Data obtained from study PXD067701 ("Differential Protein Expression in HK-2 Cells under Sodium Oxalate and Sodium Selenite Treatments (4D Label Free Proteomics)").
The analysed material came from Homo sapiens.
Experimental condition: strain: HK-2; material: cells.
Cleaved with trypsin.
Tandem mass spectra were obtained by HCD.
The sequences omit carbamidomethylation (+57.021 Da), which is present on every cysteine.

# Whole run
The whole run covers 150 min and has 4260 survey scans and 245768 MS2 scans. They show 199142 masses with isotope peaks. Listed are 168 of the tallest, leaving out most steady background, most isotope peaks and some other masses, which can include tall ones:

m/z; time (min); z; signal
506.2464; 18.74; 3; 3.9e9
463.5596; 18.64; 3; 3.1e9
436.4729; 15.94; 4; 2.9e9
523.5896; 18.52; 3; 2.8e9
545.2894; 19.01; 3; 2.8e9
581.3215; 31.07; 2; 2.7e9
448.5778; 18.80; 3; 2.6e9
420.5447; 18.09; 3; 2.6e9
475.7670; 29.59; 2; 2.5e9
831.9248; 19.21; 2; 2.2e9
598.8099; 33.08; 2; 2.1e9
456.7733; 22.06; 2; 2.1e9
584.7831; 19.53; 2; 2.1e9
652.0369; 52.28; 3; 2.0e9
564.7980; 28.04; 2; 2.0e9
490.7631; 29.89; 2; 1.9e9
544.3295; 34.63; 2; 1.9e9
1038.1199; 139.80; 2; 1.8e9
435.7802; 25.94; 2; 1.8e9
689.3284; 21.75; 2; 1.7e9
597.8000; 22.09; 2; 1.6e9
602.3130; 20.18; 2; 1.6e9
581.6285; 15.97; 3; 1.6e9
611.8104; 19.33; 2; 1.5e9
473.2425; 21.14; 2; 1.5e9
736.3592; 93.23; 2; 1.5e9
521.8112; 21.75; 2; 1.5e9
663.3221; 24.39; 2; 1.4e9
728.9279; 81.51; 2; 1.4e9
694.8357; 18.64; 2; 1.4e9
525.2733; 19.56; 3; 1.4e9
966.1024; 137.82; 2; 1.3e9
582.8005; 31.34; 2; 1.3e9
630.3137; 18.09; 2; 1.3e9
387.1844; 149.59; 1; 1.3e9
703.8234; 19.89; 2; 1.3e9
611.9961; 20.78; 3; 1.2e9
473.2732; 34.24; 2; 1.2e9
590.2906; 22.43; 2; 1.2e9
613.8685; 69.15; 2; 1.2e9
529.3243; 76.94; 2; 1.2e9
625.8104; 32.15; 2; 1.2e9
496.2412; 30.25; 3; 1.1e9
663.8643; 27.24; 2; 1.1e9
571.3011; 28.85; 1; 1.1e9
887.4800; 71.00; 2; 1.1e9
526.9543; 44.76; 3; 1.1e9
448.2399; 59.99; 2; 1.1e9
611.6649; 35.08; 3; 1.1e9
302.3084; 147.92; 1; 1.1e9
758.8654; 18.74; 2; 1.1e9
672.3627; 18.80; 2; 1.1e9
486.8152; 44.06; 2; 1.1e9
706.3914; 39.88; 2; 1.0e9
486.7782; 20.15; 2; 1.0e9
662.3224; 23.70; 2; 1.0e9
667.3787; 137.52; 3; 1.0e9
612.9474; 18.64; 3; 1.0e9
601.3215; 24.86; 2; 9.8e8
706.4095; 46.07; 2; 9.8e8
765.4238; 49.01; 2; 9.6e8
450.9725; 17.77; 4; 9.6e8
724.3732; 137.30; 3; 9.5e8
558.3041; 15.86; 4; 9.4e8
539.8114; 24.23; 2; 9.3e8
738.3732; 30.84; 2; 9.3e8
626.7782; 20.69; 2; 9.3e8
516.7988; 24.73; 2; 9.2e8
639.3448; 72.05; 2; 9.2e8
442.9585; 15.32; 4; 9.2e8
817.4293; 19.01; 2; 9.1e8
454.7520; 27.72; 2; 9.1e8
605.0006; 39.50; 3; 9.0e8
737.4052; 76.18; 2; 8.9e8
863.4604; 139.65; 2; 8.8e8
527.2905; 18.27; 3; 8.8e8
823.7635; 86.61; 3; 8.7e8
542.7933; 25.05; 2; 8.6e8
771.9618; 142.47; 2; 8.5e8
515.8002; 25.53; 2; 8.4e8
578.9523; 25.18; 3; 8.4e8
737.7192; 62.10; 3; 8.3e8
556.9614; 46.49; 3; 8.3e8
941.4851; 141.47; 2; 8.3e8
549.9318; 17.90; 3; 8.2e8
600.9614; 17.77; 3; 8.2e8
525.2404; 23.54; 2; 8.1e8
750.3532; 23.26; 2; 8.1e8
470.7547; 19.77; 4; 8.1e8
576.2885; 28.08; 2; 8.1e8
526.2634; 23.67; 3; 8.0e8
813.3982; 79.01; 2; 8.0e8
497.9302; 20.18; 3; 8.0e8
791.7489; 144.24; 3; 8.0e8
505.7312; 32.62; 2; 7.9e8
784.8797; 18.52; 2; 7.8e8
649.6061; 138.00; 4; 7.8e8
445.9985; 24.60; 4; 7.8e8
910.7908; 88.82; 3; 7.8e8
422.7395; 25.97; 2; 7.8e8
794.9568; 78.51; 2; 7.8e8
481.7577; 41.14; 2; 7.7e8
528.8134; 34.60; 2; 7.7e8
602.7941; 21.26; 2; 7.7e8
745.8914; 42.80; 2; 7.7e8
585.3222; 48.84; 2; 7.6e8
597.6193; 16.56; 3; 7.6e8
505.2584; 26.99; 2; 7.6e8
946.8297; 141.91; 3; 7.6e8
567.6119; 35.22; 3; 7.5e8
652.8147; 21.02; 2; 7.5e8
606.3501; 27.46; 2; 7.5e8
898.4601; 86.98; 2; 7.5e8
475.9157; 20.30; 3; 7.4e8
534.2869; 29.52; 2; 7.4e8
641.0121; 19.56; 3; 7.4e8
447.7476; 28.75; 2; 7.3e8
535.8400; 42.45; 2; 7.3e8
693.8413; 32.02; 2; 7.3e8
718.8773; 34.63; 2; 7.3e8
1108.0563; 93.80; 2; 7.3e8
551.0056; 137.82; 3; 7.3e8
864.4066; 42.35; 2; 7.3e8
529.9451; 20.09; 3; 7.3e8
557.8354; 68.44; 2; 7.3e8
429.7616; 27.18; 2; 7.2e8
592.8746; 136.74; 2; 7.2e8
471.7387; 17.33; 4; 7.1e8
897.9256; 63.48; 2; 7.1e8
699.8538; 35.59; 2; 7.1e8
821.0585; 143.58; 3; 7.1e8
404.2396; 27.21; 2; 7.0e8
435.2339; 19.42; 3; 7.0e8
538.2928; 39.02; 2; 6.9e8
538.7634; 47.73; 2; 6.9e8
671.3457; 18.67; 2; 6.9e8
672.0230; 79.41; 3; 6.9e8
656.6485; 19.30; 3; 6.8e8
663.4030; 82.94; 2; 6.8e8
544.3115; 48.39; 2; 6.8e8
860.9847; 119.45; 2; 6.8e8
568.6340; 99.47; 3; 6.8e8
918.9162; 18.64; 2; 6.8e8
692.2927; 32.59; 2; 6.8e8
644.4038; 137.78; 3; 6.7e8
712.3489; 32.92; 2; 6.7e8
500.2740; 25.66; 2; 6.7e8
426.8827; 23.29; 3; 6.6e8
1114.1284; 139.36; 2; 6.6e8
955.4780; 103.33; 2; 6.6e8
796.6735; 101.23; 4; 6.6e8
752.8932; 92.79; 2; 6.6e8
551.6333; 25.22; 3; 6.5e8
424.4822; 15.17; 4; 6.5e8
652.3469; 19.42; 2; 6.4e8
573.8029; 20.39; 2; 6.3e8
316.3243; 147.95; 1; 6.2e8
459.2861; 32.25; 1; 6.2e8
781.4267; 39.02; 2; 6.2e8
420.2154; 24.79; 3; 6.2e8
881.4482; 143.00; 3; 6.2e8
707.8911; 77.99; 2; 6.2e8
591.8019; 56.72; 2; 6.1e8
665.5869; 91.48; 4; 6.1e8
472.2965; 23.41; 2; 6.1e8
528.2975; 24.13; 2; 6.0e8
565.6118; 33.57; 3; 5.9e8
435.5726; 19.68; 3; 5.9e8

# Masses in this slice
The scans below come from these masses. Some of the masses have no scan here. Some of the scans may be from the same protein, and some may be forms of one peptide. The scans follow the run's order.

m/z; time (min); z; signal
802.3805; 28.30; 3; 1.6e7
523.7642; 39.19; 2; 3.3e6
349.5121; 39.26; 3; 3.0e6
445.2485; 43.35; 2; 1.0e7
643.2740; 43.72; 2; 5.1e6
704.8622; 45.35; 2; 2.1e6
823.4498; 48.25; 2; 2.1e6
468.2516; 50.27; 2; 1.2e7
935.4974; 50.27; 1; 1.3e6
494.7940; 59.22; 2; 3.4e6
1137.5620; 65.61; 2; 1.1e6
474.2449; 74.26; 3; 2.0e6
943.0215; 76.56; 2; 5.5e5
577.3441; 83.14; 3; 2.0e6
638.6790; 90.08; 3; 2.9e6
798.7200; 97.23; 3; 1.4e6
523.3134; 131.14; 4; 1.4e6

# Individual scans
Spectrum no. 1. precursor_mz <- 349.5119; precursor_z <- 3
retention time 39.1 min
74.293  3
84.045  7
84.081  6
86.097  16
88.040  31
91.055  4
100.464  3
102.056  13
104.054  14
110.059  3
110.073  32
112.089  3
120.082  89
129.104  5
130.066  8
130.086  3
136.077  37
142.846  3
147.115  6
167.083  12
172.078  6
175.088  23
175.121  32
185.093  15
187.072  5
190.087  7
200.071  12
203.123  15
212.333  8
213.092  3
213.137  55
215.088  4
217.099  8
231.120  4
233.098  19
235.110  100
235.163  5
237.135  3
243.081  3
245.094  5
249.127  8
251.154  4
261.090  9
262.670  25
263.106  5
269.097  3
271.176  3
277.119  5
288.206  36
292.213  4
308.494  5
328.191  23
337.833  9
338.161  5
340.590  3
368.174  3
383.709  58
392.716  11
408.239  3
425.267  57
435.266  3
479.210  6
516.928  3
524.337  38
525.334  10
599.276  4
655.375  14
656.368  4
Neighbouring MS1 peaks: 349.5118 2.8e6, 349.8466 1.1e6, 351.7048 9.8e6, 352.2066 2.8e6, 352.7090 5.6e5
Assignments: 175.12 y(1) +R | 288.21 y(2) +L | 425.27 y(3) +H | 213.14 y(3)(2+) | 524.34 y(4) +V | 262.67 y(4)(2+) | 655.38 y(5) +M | 328.19 y(5)(2+) | 392.72 y(6)(2+) +E | 263.11 b(2) +DF | 271.18 y(2)-17 | 408.24 y(3)-17 | 383.71 y(6)-18(2+) | 245.09 b(2)-18 | 88.04 a(1) | 235.11 a(2) | 203.12 int MV-28 | 231.12 int MV | 237.14 int VH | 249.13 int FE-28 | 251.15 int HL | 277.12 int FE | 84.05 imm. E-18 | 86.10 imm. L/I | 102.06 imm. E | 104.05 imm. M | 110.07 imm. H | 112.09 imm. R-17 | 120.08 imm. F
Possible identities:
1) DFEMVHLR (99%)
Protein: Rab3 GTPase-activating protein catalytic subunit (RAB3GAP1, Q15042)

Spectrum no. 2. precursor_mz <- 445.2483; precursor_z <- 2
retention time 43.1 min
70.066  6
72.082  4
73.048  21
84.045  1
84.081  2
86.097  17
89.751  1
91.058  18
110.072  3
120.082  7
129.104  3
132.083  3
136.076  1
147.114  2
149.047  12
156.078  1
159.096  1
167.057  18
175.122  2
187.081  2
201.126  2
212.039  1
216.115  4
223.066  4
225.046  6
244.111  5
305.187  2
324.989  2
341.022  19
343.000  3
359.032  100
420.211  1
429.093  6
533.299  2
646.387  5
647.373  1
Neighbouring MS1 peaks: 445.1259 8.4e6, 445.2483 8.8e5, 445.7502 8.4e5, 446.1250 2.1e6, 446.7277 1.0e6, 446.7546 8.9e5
Assignments: 147.11 y(1) +K | 305.19 y(3) +GT | 420.21 y(4) +D | 533.30 y(5) +L | 646.39 y(6) +L | 244.11 b(2) +GW | 129.10 y(1)-18 | 216.12 a(2) | 84.08 imm. K-17 | 86.10 imm. L/I | 159.10 imm. W
Possible identities:
1) GWLLDGTK (90%)
Protein: Peptidyl-prolyl cis-trans isomerase FKBP4 (FKBP4, Q02790)

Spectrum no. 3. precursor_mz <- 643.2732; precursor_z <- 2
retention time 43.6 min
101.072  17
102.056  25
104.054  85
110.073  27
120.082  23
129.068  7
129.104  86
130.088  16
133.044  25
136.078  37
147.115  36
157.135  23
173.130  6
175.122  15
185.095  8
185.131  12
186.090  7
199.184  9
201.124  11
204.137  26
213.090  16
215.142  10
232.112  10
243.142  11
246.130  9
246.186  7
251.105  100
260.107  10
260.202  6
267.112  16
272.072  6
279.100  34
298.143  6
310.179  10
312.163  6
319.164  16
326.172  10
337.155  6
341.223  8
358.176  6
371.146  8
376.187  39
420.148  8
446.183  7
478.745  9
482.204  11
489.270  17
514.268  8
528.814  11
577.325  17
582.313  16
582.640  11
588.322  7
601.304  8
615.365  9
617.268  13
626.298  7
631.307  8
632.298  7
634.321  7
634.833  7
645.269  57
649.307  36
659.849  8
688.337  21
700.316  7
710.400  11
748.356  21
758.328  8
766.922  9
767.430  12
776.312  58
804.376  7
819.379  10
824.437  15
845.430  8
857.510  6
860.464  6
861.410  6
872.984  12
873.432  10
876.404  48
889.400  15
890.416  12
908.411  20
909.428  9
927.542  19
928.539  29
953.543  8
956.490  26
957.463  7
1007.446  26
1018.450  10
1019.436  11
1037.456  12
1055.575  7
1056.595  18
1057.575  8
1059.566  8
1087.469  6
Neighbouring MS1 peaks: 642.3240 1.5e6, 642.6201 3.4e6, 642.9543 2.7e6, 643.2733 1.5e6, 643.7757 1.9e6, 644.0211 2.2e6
Assignments: 147.12 y(1) +K | 310.18 y(2) +Y | 514.27 y(4) +GF | 601.30 y(5) +S | 688.34 y(6) +S | 819.38 y(7) +M | 876.40 y(8) +G | 1007.45 y(9) +M | 279.10 b(2) +DY | 129.10 y(1)-18 | 130.09 y(1)-17 | 251.11 a(2) | 104.05 imm. M | 120.08 imm. F | 136.08 imm. Y
Possible identities:
1) DYMGMSSGFYK (99%)
Protein: Tryptophan--tRNA ligase, cytoplasmic (WARS1, P23381)

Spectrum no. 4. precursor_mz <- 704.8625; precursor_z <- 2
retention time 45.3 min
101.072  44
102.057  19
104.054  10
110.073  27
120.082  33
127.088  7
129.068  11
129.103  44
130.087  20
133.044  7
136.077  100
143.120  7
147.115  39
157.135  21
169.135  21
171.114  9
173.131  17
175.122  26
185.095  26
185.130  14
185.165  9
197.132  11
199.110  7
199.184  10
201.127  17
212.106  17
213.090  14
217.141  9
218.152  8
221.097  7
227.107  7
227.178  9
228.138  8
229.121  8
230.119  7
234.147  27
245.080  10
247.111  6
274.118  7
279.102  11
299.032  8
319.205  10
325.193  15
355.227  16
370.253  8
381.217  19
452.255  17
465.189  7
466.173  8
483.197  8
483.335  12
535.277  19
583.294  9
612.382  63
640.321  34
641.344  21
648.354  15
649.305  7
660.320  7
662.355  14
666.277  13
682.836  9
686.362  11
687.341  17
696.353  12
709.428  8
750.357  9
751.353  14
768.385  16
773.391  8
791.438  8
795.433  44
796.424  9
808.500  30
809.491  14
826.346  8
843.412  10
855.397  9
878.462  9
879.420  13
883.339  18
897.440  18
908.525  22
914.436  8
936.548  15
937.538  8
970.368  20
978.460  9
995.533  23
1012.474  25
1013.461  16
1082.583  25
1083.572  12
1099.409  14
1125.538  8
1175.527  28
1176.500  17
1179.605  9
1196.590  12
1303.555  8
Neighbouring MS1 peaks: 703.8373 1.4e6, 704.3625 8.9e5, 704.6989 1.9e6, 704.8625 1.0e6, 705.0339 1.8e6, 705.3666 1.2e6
Assignments: 147.12 y(1) +K | 218.15 y(2) +A | 319.21 y(3) +T | 535.28 y(5) +TD | 648.35 y(6) +L | 795.43 y(7) +F | 908.53 y(8) +I | 995.53 y(9) +S | 1082.58 y(10) +S | 213.09 b(2) +DP | 129.10 y(1)-18 | 130.09 y(1)-17 | 201.13 y(2)-17 | 1179.61 y(11)-17 | 483.20 b(5)-18 | 185.10 a(2) | 696.35 parent-17(2+) | 120.08 imm. F
Possible identities:
1) DPNSSIFLTDTAK (99%)
Protein: Tryptophan--tRNA ligase, cytoplasmic (WARS1, P23381)

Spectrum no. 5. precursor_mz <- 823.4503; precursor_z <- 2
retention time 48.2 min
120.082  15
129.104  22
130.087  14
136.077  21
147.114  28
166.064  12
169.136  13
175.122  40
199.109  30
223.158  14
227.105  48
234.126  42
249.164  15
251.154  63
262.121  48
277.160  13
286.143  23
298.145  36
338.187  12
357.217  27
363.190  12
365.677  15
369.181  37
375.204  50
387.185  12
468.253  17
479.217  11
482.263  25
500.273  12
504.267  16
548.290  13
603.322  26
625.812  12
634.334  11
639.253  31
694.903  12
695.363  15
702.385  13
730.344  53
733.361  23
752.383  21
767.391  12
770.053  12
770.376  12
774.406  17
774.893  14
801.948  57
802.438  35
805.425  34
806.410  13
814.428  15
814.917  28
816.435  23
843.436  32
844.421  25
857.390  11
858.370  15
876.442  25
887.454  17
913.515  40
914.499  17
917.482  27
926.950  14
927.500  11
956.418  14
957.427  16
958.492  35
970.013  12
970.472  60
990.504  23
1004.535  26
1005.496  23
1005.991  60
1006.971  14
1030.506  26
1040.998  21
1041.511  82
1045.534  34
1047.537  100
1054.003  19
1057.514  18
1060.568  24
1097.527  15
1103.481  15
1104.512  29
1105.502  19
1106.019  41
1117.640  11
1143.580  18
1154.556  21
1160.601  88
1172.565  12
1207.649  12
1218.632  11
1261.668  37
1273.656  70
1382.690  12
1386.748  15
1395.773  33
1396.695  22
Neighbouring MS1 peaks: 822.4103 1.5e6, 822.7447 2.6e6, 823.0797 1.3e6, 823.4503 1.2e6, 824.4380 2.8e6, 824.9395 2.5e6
Assignments: 147.11 y(1) +K | 913.52 y(9) | 1060.57 y(10) +F | 1207.65 y(11) +F | 251.15 b(2) +LH | 338.19 b(3) +S | 733.36 b(6) +TFF | 129.10 y(1)-18 | 130.09 y(1)-17 | 223.16 a(2) | 814.43 parent-18(2+) | 814.92 parent-17(2+) | 120.08 imm. F
Possible identities:
1) LHSTFFPALQGAQTK (60%)
Protein: Tryptophan--tRNA ligase, cytoplasmic (WARS1, P23381), if the peptide is right

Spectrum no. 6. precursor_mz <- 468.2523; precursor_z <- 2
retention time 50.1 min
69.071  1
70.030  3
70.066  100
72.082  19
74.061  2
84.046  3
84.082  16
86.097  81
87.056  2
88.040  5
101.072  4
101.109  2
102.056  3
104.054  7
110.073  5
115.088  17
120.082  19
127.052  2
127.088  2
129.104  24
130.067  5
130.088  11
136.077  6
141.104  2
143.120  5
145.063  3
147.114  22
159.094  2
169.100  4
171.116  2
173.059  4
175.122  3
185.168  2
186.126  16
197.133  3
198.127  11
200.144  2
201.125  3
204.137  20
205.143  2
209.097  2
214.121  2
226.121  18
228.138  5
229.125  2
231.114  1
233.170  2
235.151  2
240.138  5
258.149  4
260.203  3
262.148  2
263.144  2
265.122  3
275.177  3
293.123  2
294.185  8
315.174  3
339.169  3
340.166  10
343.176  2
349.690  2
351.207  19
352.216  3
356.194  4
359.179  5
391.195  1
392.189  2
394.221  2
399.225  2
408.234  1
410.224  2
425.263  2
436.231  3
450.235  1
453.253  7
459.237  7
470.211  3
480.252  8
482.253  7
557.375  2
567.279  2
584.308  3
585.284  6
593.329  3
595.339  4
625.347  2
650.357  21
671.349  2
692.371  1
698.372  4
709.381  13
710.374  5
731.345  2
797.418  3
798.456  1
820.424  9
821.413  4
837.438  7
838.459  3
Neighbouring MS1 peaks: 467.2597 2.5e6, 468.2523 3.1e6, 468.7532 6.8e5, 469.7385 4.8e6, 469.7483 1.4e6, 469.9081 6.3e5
Assignments: 147.11 y(1) +K | 204.14 y(2) +G | 351.21 y(3) +F | 480.25 y(4) +E | 650.36 y(6) +GL | 129.10 y(1)-18 | 130.09 y(1)-17 | 186.13 y(2)-18 | 567.28 b(6)-18 | 102.06 a(1) | 201.13 a(2) | 258.15 a(3) | 214.12 int VGG | 228.14 int GGL | 72.08 imm. V | 84.05 imm. E-18 | 84.08 imm. K-17 | 86.10 imm. L/I | 101.11 imm. K | 120.08 imm. F | 205.14 y(2) isotope
Possible identities:
1) EVGGLEFGK (95%)
Protein: Rab3 GTPase-activating protein catalytic subunit (RAB3GAP1, Q15042)

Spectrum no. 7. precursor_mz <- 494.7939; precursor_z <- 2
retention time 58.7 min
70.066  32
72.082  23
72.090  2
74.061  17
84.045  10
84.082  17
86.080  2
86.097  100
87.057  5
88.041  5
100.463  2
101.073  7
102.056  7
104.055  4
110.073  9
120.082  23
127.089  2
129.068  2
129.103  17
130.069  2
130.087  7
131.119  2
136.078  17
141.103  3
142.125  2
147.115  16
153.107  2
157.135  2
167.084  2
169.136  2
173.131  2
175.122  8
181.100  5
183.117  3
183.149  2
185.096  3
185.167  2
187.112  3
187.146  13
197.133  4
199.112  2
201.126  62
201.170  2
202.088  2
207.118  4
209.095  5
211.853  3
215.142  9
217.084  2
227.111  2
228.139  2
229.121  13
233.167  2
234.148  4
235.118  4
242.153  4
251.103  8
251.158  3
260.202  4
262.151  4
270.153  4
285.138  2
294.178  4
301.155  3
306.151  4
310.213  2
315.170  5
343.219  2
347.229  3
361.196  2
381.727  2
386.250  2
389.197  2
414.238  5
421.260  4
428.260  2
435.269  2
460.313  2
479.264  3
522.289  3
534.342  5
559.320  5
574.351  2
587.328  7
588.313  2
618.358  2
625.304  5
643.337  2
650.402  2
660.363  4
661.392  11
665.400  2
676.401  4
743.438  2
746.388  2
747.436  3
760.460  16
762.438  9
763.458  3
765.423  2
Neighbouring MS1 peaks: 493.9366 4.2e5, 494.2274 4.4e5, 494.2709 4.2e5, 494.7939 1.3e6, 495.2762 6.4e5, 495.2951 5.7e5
Assignments: 147.12 y(1) +K | 234.15 y(2) +S | 347.23 y(3) +I | 460.31 y(4) +L | 574.35 y(5) +N | 661.39 y(6) +S | 760.46 y(7) +V | 229.12 b(2) +DI | 129.10 y(1)-18 | 130.09 y(1)-17 | 743.44 y(7)-17 | 428.26 y(8)-18(2+) | 88.04 a(1) | 201.13 a(2) | 301.16 int VSN | 315.17 int SNL | 414.24 int IVSN | 72.08 imm. V | 84.08 imm. K-17 | 86.10 imm. L/I | 87.06 imm. N
Possible identities:
1) DIVSNLISK (95%)
Protein: Integrin beta-8 (ITGB8, P26012)

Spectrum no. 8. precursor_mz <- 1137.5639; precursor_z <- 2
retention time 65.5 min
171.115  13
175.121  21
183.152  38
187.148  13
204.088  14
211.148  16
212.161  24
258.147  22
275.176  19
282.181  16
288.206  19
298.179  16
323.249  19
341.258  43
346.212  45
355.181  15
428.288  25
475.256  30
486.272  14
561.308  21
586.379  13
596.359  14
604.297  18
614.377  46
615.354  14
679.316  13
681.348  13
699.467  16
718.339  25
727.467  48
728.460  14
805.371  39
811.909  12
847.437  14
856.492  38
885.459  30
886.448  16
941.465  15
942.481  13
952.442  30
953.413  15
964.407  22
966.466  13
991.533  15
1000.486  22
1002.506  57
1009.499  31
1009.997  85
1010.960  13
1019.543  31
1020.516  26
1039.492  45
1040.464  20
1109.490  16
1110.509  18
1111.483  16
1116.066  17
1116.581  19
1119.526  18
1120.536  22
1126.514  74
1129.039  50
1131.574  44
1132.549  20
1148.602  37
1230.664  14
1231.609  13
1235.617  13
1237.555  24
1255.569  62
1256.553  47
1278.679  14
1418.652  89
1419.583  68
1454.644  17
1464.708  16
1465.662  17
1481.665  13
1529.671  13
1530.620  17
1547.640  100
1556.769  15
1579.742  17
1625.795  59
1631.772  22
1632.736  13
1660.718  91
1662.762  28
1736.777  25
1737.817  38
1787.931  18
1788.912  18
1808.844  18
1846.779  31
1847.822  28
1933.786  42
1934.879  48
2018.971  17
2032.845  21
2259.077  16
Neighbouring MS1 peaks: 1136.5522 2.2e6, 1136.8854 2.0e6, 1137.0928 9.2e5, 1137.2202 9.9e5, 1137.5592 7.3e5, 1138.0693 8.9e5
Assignments: 275.18 y(2) +QK | 346.21 y(3) +A | 475.26 y(4) +E | 604.30 y(5) +E | 718.34 y(6) +N | 805.37 y(7) +S | 952.44 y(8) +F | 1126.51 y(10) +SS | 1547.64 y(13) +EYE | 1660.72 y(14) +L | 1846.78 y(15) +W | 341.26 b(3) +KIV | 428.29 b(4) +S | 614.38 b(5) +W | 856.49 b(7) +LE | 1019.54 b(8) +Y | 1148.60 b(9) +E | 1235.62 b(10) +S | 1556.77 b(13) +SFS | 1000.49 b(17)(2+) | 258.15 y(2)-17 | 1109.49 y(10)-17 | 1237.56 y(11)-18 | 1530.62 y(13)-17 | 323.25 b(3)-18 | 596.36 b(5)-18 | 1131.57 b(9)-17 | 1129.04 parent-17(2+) | 486.27 int IVSW
Possible identities:
1) KIVSWLEYESSFSNEEAQK (99%)
Protein: Peptidyl-prolyl cis-trans isomerase FKBP4 (FKBP4, Q02790)

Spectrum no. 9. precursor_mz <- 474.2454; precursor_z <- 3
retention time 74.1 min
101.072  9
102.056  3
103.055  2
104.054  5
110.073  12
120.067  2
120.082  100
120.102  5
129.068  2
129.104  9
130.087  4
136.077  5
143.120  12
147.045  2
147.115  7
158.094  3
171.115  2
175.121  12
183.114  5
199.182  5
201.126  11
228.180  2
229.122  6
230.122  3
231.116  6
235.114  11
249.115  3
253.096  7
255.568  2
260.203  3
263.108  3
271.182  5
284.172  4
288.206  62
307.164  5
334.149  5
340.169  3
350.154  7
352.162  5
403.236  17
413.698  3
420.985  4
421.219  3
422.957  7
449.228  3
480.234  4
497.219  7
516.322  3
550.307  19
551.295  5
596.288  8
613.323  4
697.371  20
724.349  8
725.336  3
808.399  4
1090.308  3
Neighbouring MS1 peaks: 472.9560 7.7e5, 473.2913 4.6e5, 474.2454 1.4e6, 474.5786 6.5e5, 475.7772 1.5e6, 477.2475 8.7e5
Assignments: 175.12 y(1) +R | 288.21 y(2) +L | 403.24 y(3) +D | 550.31 y(4) +F | 697.37 y(5) +F | 497.22 b(4) | 249.12 b(4)(2+) | 596.29 b(5) +V | 724.35 b(6) +Q | 158.09 y(1)-17 | 271.18 y(2)-17 | 808.40 y(6)-17 | 201.13 int DL-28 | 229.12 int DL | 253.10 int HD | 352.16 int HDV | 101.07 imm. Q | 110.07 imm. H | 120.08 imm. F
Possible identities:
1) FPHDVQFFDLR (99%)
Protein: Chaperone Ric-8A (RIC8A, Q9NPQ8)

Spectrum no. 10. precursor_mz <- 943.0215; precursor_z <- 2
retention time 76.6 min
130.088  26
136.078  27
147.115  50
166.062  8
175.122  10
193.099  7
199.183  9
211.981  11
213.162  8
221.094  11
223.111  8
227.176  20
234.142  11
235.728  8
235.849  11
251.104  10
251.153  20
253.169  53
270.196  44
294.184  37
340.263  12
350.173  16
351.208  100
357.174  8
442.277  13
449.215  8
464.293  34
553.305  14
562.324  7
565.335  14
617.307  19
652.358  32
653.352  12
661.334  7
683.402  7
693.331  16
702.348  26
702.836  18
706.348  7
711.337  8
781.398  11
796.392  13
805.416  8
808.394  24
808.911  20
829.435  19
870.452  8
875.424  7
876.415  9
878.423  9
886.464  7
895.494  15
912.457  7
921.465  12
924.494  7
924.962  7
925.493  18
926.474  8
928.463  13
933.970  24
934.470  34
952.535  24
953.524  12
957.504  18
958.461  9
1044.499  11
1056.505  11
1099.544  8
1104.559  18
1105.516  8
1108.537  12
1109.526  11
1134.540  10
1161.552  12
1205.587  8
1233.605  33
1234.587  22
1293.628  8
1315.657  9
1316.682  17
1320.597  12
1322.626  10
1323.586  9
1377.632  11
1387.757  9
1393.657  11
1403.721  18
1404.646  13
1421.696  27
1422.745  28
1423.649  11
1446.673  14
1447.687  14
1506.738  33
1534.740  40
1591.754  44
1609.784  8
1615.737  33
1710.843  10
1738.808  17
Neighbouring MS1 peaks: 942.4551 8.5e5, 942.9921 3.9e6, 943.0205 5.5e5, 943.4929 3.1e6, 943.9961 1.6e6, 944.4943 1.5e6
Assignments: 147.12 y(1) +K | 234.14 y(2) +S | 870.45 y(8) | 1315.66 y(12) | 1446.67 y(13) +M | 886.46 y(16)(2+) +LLV | 227.18 b(2) +LL | 340.26 b(3) +L | 130.09 y(1)-17 | 953.52 y(9)-18 | 199.18 a(2) | 1447.69 y(13) isotope
Possible identities:
1) LLLVMTDQTSHLALDSK (90%)
Protein: Integrin beta-8 (ITGB8, P26012)

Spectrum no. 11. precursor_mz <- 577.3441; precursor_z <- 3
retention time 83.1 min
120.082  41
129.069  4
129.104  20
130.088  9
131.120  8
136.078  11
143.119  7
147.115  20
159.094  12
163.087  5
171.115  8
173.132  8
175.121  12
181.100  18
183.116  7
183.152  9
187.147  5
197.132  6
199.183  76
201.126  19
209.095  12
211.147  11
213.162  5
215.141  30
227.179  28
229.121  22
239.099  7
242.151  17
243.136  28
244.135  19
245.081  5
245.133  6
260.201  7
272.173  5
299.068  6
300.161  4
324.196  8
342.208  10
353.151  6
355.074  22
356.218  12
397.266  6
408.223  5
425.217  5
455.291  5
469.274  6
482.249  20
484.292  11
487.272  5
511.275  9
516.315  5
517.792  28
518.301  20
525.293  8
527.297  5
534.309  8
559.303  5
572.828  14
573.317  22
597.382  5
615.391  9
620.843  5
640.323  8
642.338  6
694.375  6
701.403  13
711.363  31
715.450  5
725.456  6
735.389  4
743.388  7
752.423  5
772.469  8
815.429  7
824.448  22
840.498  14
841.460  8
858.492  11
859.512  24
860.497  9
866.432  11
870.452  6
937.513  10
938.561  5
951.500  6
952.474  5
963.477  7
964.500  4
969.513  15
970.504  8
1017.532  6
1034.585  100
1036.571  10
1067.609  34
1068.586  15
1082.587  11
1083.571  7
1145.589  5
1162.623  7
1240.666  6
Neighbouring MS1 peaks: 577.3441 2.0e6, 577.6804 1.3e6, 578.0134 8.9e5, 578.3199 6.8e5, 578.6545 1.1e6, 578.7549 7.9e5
Assignments: 175.12 y(1) +R | 511.28 y(4) +HQA | 640.32 y(5) +E | 711.36 y(6) +A | 824.45 y(7) +I | 937.51 y(8) +L | 469.27 y(8)(2+) | 1034.59 y(9) +P | 517.79 y(9)(2+) | 1162.62 y(10) +Q | 752.42 y(13)(2+) +EVL | 227.18 b(2) +LI | 356.22 b(3) +E | 455.29 b(4) +V | 1017.53 y(9)-17 | 1145.59 y(10)-17 | 572.83 y(10)-18(2+) | 573.32 y(10)-17(2+) | 199.18 a(2) | 324.20 int IEV-18 | 342.21 int IEV
Possible identities:
1) LIEVLQPLIAEHQAR (99%)
Protein: Tryptophan--tRNA ligase, cytoplasmic (WARS1, P23381)

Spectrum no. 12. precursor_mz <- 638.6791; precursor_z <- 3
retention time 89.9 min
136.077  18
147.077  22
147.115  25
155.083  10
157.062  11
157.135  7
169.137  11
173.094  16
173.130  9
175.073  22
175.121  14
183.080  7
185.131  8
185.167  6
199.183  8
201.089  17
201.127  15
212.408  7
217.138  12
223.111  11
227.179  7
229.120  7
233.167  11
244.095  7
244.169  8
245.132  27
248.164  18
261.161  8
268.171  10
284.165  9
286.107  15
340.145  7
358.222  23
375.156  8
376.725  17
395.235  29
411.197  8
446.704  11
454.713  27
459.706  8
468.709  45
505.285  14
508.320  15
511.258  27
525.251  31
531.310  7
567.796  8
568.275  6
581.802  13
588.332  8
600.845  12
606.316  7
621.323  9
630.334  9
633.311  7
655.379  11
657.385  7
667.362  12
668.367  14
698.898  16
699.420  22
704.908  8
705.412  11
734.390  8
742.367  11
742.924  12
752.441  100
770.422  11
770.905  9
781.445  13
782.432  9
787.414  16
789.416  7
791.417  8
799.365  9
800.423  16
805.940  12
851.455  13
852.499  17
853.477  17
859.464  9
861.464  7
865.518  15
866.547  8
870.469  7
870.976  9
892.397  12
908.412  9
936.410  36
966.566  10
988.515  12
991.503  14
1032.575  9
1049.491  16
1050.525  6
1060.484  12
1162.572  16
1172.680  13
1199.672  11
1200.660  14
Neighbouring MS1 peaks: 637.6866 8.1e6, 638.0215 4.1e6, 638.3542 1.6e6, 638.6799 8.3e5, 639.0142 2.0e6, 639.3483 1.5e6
Assignments: 147.12 y(1) +K | 248.16 y(2) +T | 395.24 y(3) +F | 508.32 y(4) +I | 655.38 y(5) +F | 752.44 y(6) +P | 376.73 y(6)(2+) | 865.52 y(7) +I | 1172.68 y(10) +GHL | 704.91 y(12)(2+) +HV | 770.42 y(13)(2+) +M | 805.94 y(14)(2+) +A | 870.47 y(15)(2+) +E | 175.07 b(2) +SS | 375.16 b(4) +EA | 936.41 b(9) | 468.71 b(9)(2+) | 1049.49 b(10) +L | 525.25 b(10)(2+) | 1162.57 b(11) +I | 581.80 b(11)(2+) | 861.46 y(15)-18(2+) | 157.06 b(2)-18 | 286.11 b(3)-18 | 459.71 b(9)-18(2+) | 621.32 b(12)-18(2+) | 147.08 a(2) | 908.41 a(9) | 340.15 int AMH | 505.29 int PFIF | 705.41 y(12)(2+) isotope | 870.98 y(15)(2+) isotope
Possible identities:
1) SSEAMHVGHLIPFIFTK (99%)
Protein: Tryptophan--tRNA ligase, cytoplasmic (WARS1, P23381)

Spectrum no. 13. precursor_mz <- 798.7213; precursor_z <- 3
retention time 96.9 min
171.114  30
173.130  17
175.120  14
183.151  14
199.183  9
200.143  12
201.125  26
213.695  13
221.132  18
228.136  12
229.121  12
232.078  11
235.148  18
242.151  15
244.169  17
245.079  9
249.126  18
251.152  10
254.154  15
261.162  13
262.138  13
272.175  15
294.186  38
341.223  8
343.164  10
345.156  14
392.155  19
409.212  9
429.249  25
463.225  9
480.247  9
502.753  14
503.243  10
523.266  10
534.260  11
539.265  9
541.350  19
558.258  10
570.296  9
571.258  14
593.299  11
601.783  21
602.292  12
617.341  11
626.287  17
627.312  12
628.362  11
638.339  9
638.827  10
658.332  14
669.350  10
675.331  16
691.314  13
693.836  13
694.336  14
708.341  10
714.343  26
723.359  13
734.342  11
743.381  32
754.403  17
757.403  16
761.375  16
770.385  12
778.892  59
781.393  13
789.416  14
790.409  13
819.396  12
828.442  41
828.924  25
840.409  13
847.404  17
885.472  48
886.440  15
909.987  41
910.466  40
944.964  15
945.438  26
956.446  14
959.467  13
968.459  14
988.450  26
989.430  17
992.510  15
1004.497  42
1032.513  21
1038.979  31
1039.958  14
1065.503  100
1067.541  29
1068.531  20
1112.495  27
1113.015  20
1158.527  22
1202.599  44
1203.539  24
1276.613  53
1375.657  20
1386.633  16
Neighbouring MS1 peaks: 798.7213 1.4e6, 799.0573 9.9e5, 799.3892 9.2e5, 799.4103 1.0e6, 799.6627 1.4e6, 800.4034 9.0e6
Assignments: 294.19 y(2) +FK | 409.21 y(3) +D | 480.25 y(4) +A | 627.31 y(5) +F | 714.34 y(6) +S | 1158.53 y(10) | 708.34 y(12)(2+) +EK | 988.45 y(17)(2+) | 1038.98 y(18)(2+) +T | 1112.50 y(19)(2+) +F | 171.11 b(2) +GI | 463.23 y(4)-17 | 571.26 y(10)-17(2+)
Possible identities:
1) GIFTSGTWEEKSDEISFADFK (90%)
Protein: Rab3 GTPase-activating protein catalytic subunit (RAB3GAP1, Q15042)

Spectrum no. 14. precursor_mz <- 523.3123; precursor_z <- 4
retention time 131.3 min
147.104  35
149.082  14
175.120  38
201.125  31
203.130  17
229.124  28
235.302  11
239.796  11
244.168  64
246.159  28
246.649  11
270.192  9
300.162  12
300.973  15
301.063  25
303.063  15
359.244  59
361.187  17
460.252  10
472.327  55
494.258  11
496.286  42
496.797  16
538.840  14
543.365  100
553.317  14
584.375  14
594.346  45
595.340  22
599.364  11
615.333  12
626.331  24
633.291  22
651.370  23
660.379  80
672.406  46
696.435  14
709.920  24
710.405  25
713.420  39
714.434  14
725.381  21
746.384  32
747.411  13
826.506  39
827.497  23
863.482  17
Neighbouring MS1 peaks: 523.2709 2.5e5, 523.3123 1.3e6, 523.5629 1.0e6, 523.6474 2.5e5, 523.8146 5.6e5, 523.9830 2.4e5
Assignments: 175.12 y(1) +R | 246.16 y(2) +A | 359.24 y(3) +I | 472.33 y(4) +L | 543.37 y(5) +A | 672.41 y(6) +E | 496.29 b(8)(2+) | 660.38 b(11)(2+) +ITN | 594.35 b(10)-18(2+) | 651.37 b(11)-18(2+)
Possible identities:
1) KLEEIIHQITNVEALIAR (99%)
Protein: Rab3 GTPase-activating protein catalytic subunit (RAB3GAP1, Q15042)

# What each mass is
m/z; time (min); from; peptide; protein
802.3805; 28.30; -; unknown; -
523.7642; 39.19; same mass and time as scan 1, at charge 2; DFEMVHLR; RAB3GAP1
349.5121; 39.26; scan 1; DFEMVHLR; RAB3GAP1
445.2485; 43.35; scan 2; GWLLDGTK; FKBP4
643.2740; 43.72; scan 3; DYMGMSSGFYK; WARS1
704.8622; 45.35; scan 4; DPNSSIFLTDTAK; WARS1
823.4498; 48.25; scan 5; LHSTFFPALQGAQTK (uncertain); WARS1, if the peptide is right
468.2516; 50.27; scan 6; EVGGLEFGK; RAB3GAP1
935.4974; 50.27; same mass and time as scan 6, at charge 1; EVGGLEFGK; RAB3GAP1
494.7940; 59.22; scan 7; DIVSNLISK; ITGB8
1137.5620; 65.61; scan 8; KIVSWLEYESSFSNEEAQK; FKBP4
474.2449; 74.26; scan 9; FPHDVQFFDLR; RIC8A
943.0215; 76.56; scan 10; LLLVMTDQTSHLALDSK; ITGB8
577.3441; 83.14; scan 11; LIEVLQPLIAEHQAR; WARS1
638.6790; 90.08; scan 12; SSEAMHVGHLIPFIFTK; WARS1
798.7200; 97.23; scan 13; GIFTSGTWEEKSDEISFADFK; RAB3GAP1
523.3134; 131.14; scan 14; KLEEIIHQITNVEALIAR; RAB3GAP1

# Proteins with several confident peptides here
- Scans 1, 6, 13 and 14: 4 peptides of Rab3 GTPase-activating protein catalytic subunit (RAB3GAP1, Q15042). These scans cover residues 51-71, 189-196, 258-266 and 828-845 of its 981 residues.
- Scans 2 and 8: 2 peptides of Peptidyl-prolyl cis-trans isomerase FKBP4 (FKBP4, Q02790). These scans cover residues 59-66 and 295-313 of its 459 residues.
- Scans 3, 4, 11 and 12: 4 peptides of Tryptophan--tRNA ligase, cytoplasmic (WARS1, P23381). These scans cover residues 165-181, 239-249, 354-366 and 434-448 of its 471 residues. Scan 5 may belong here too.
- Scans 7 and 10: 2 peptides of Integrin beta-8 (ITGB8, P26012). These scans cover residues 84-92 and 279-295 of its 769 residues.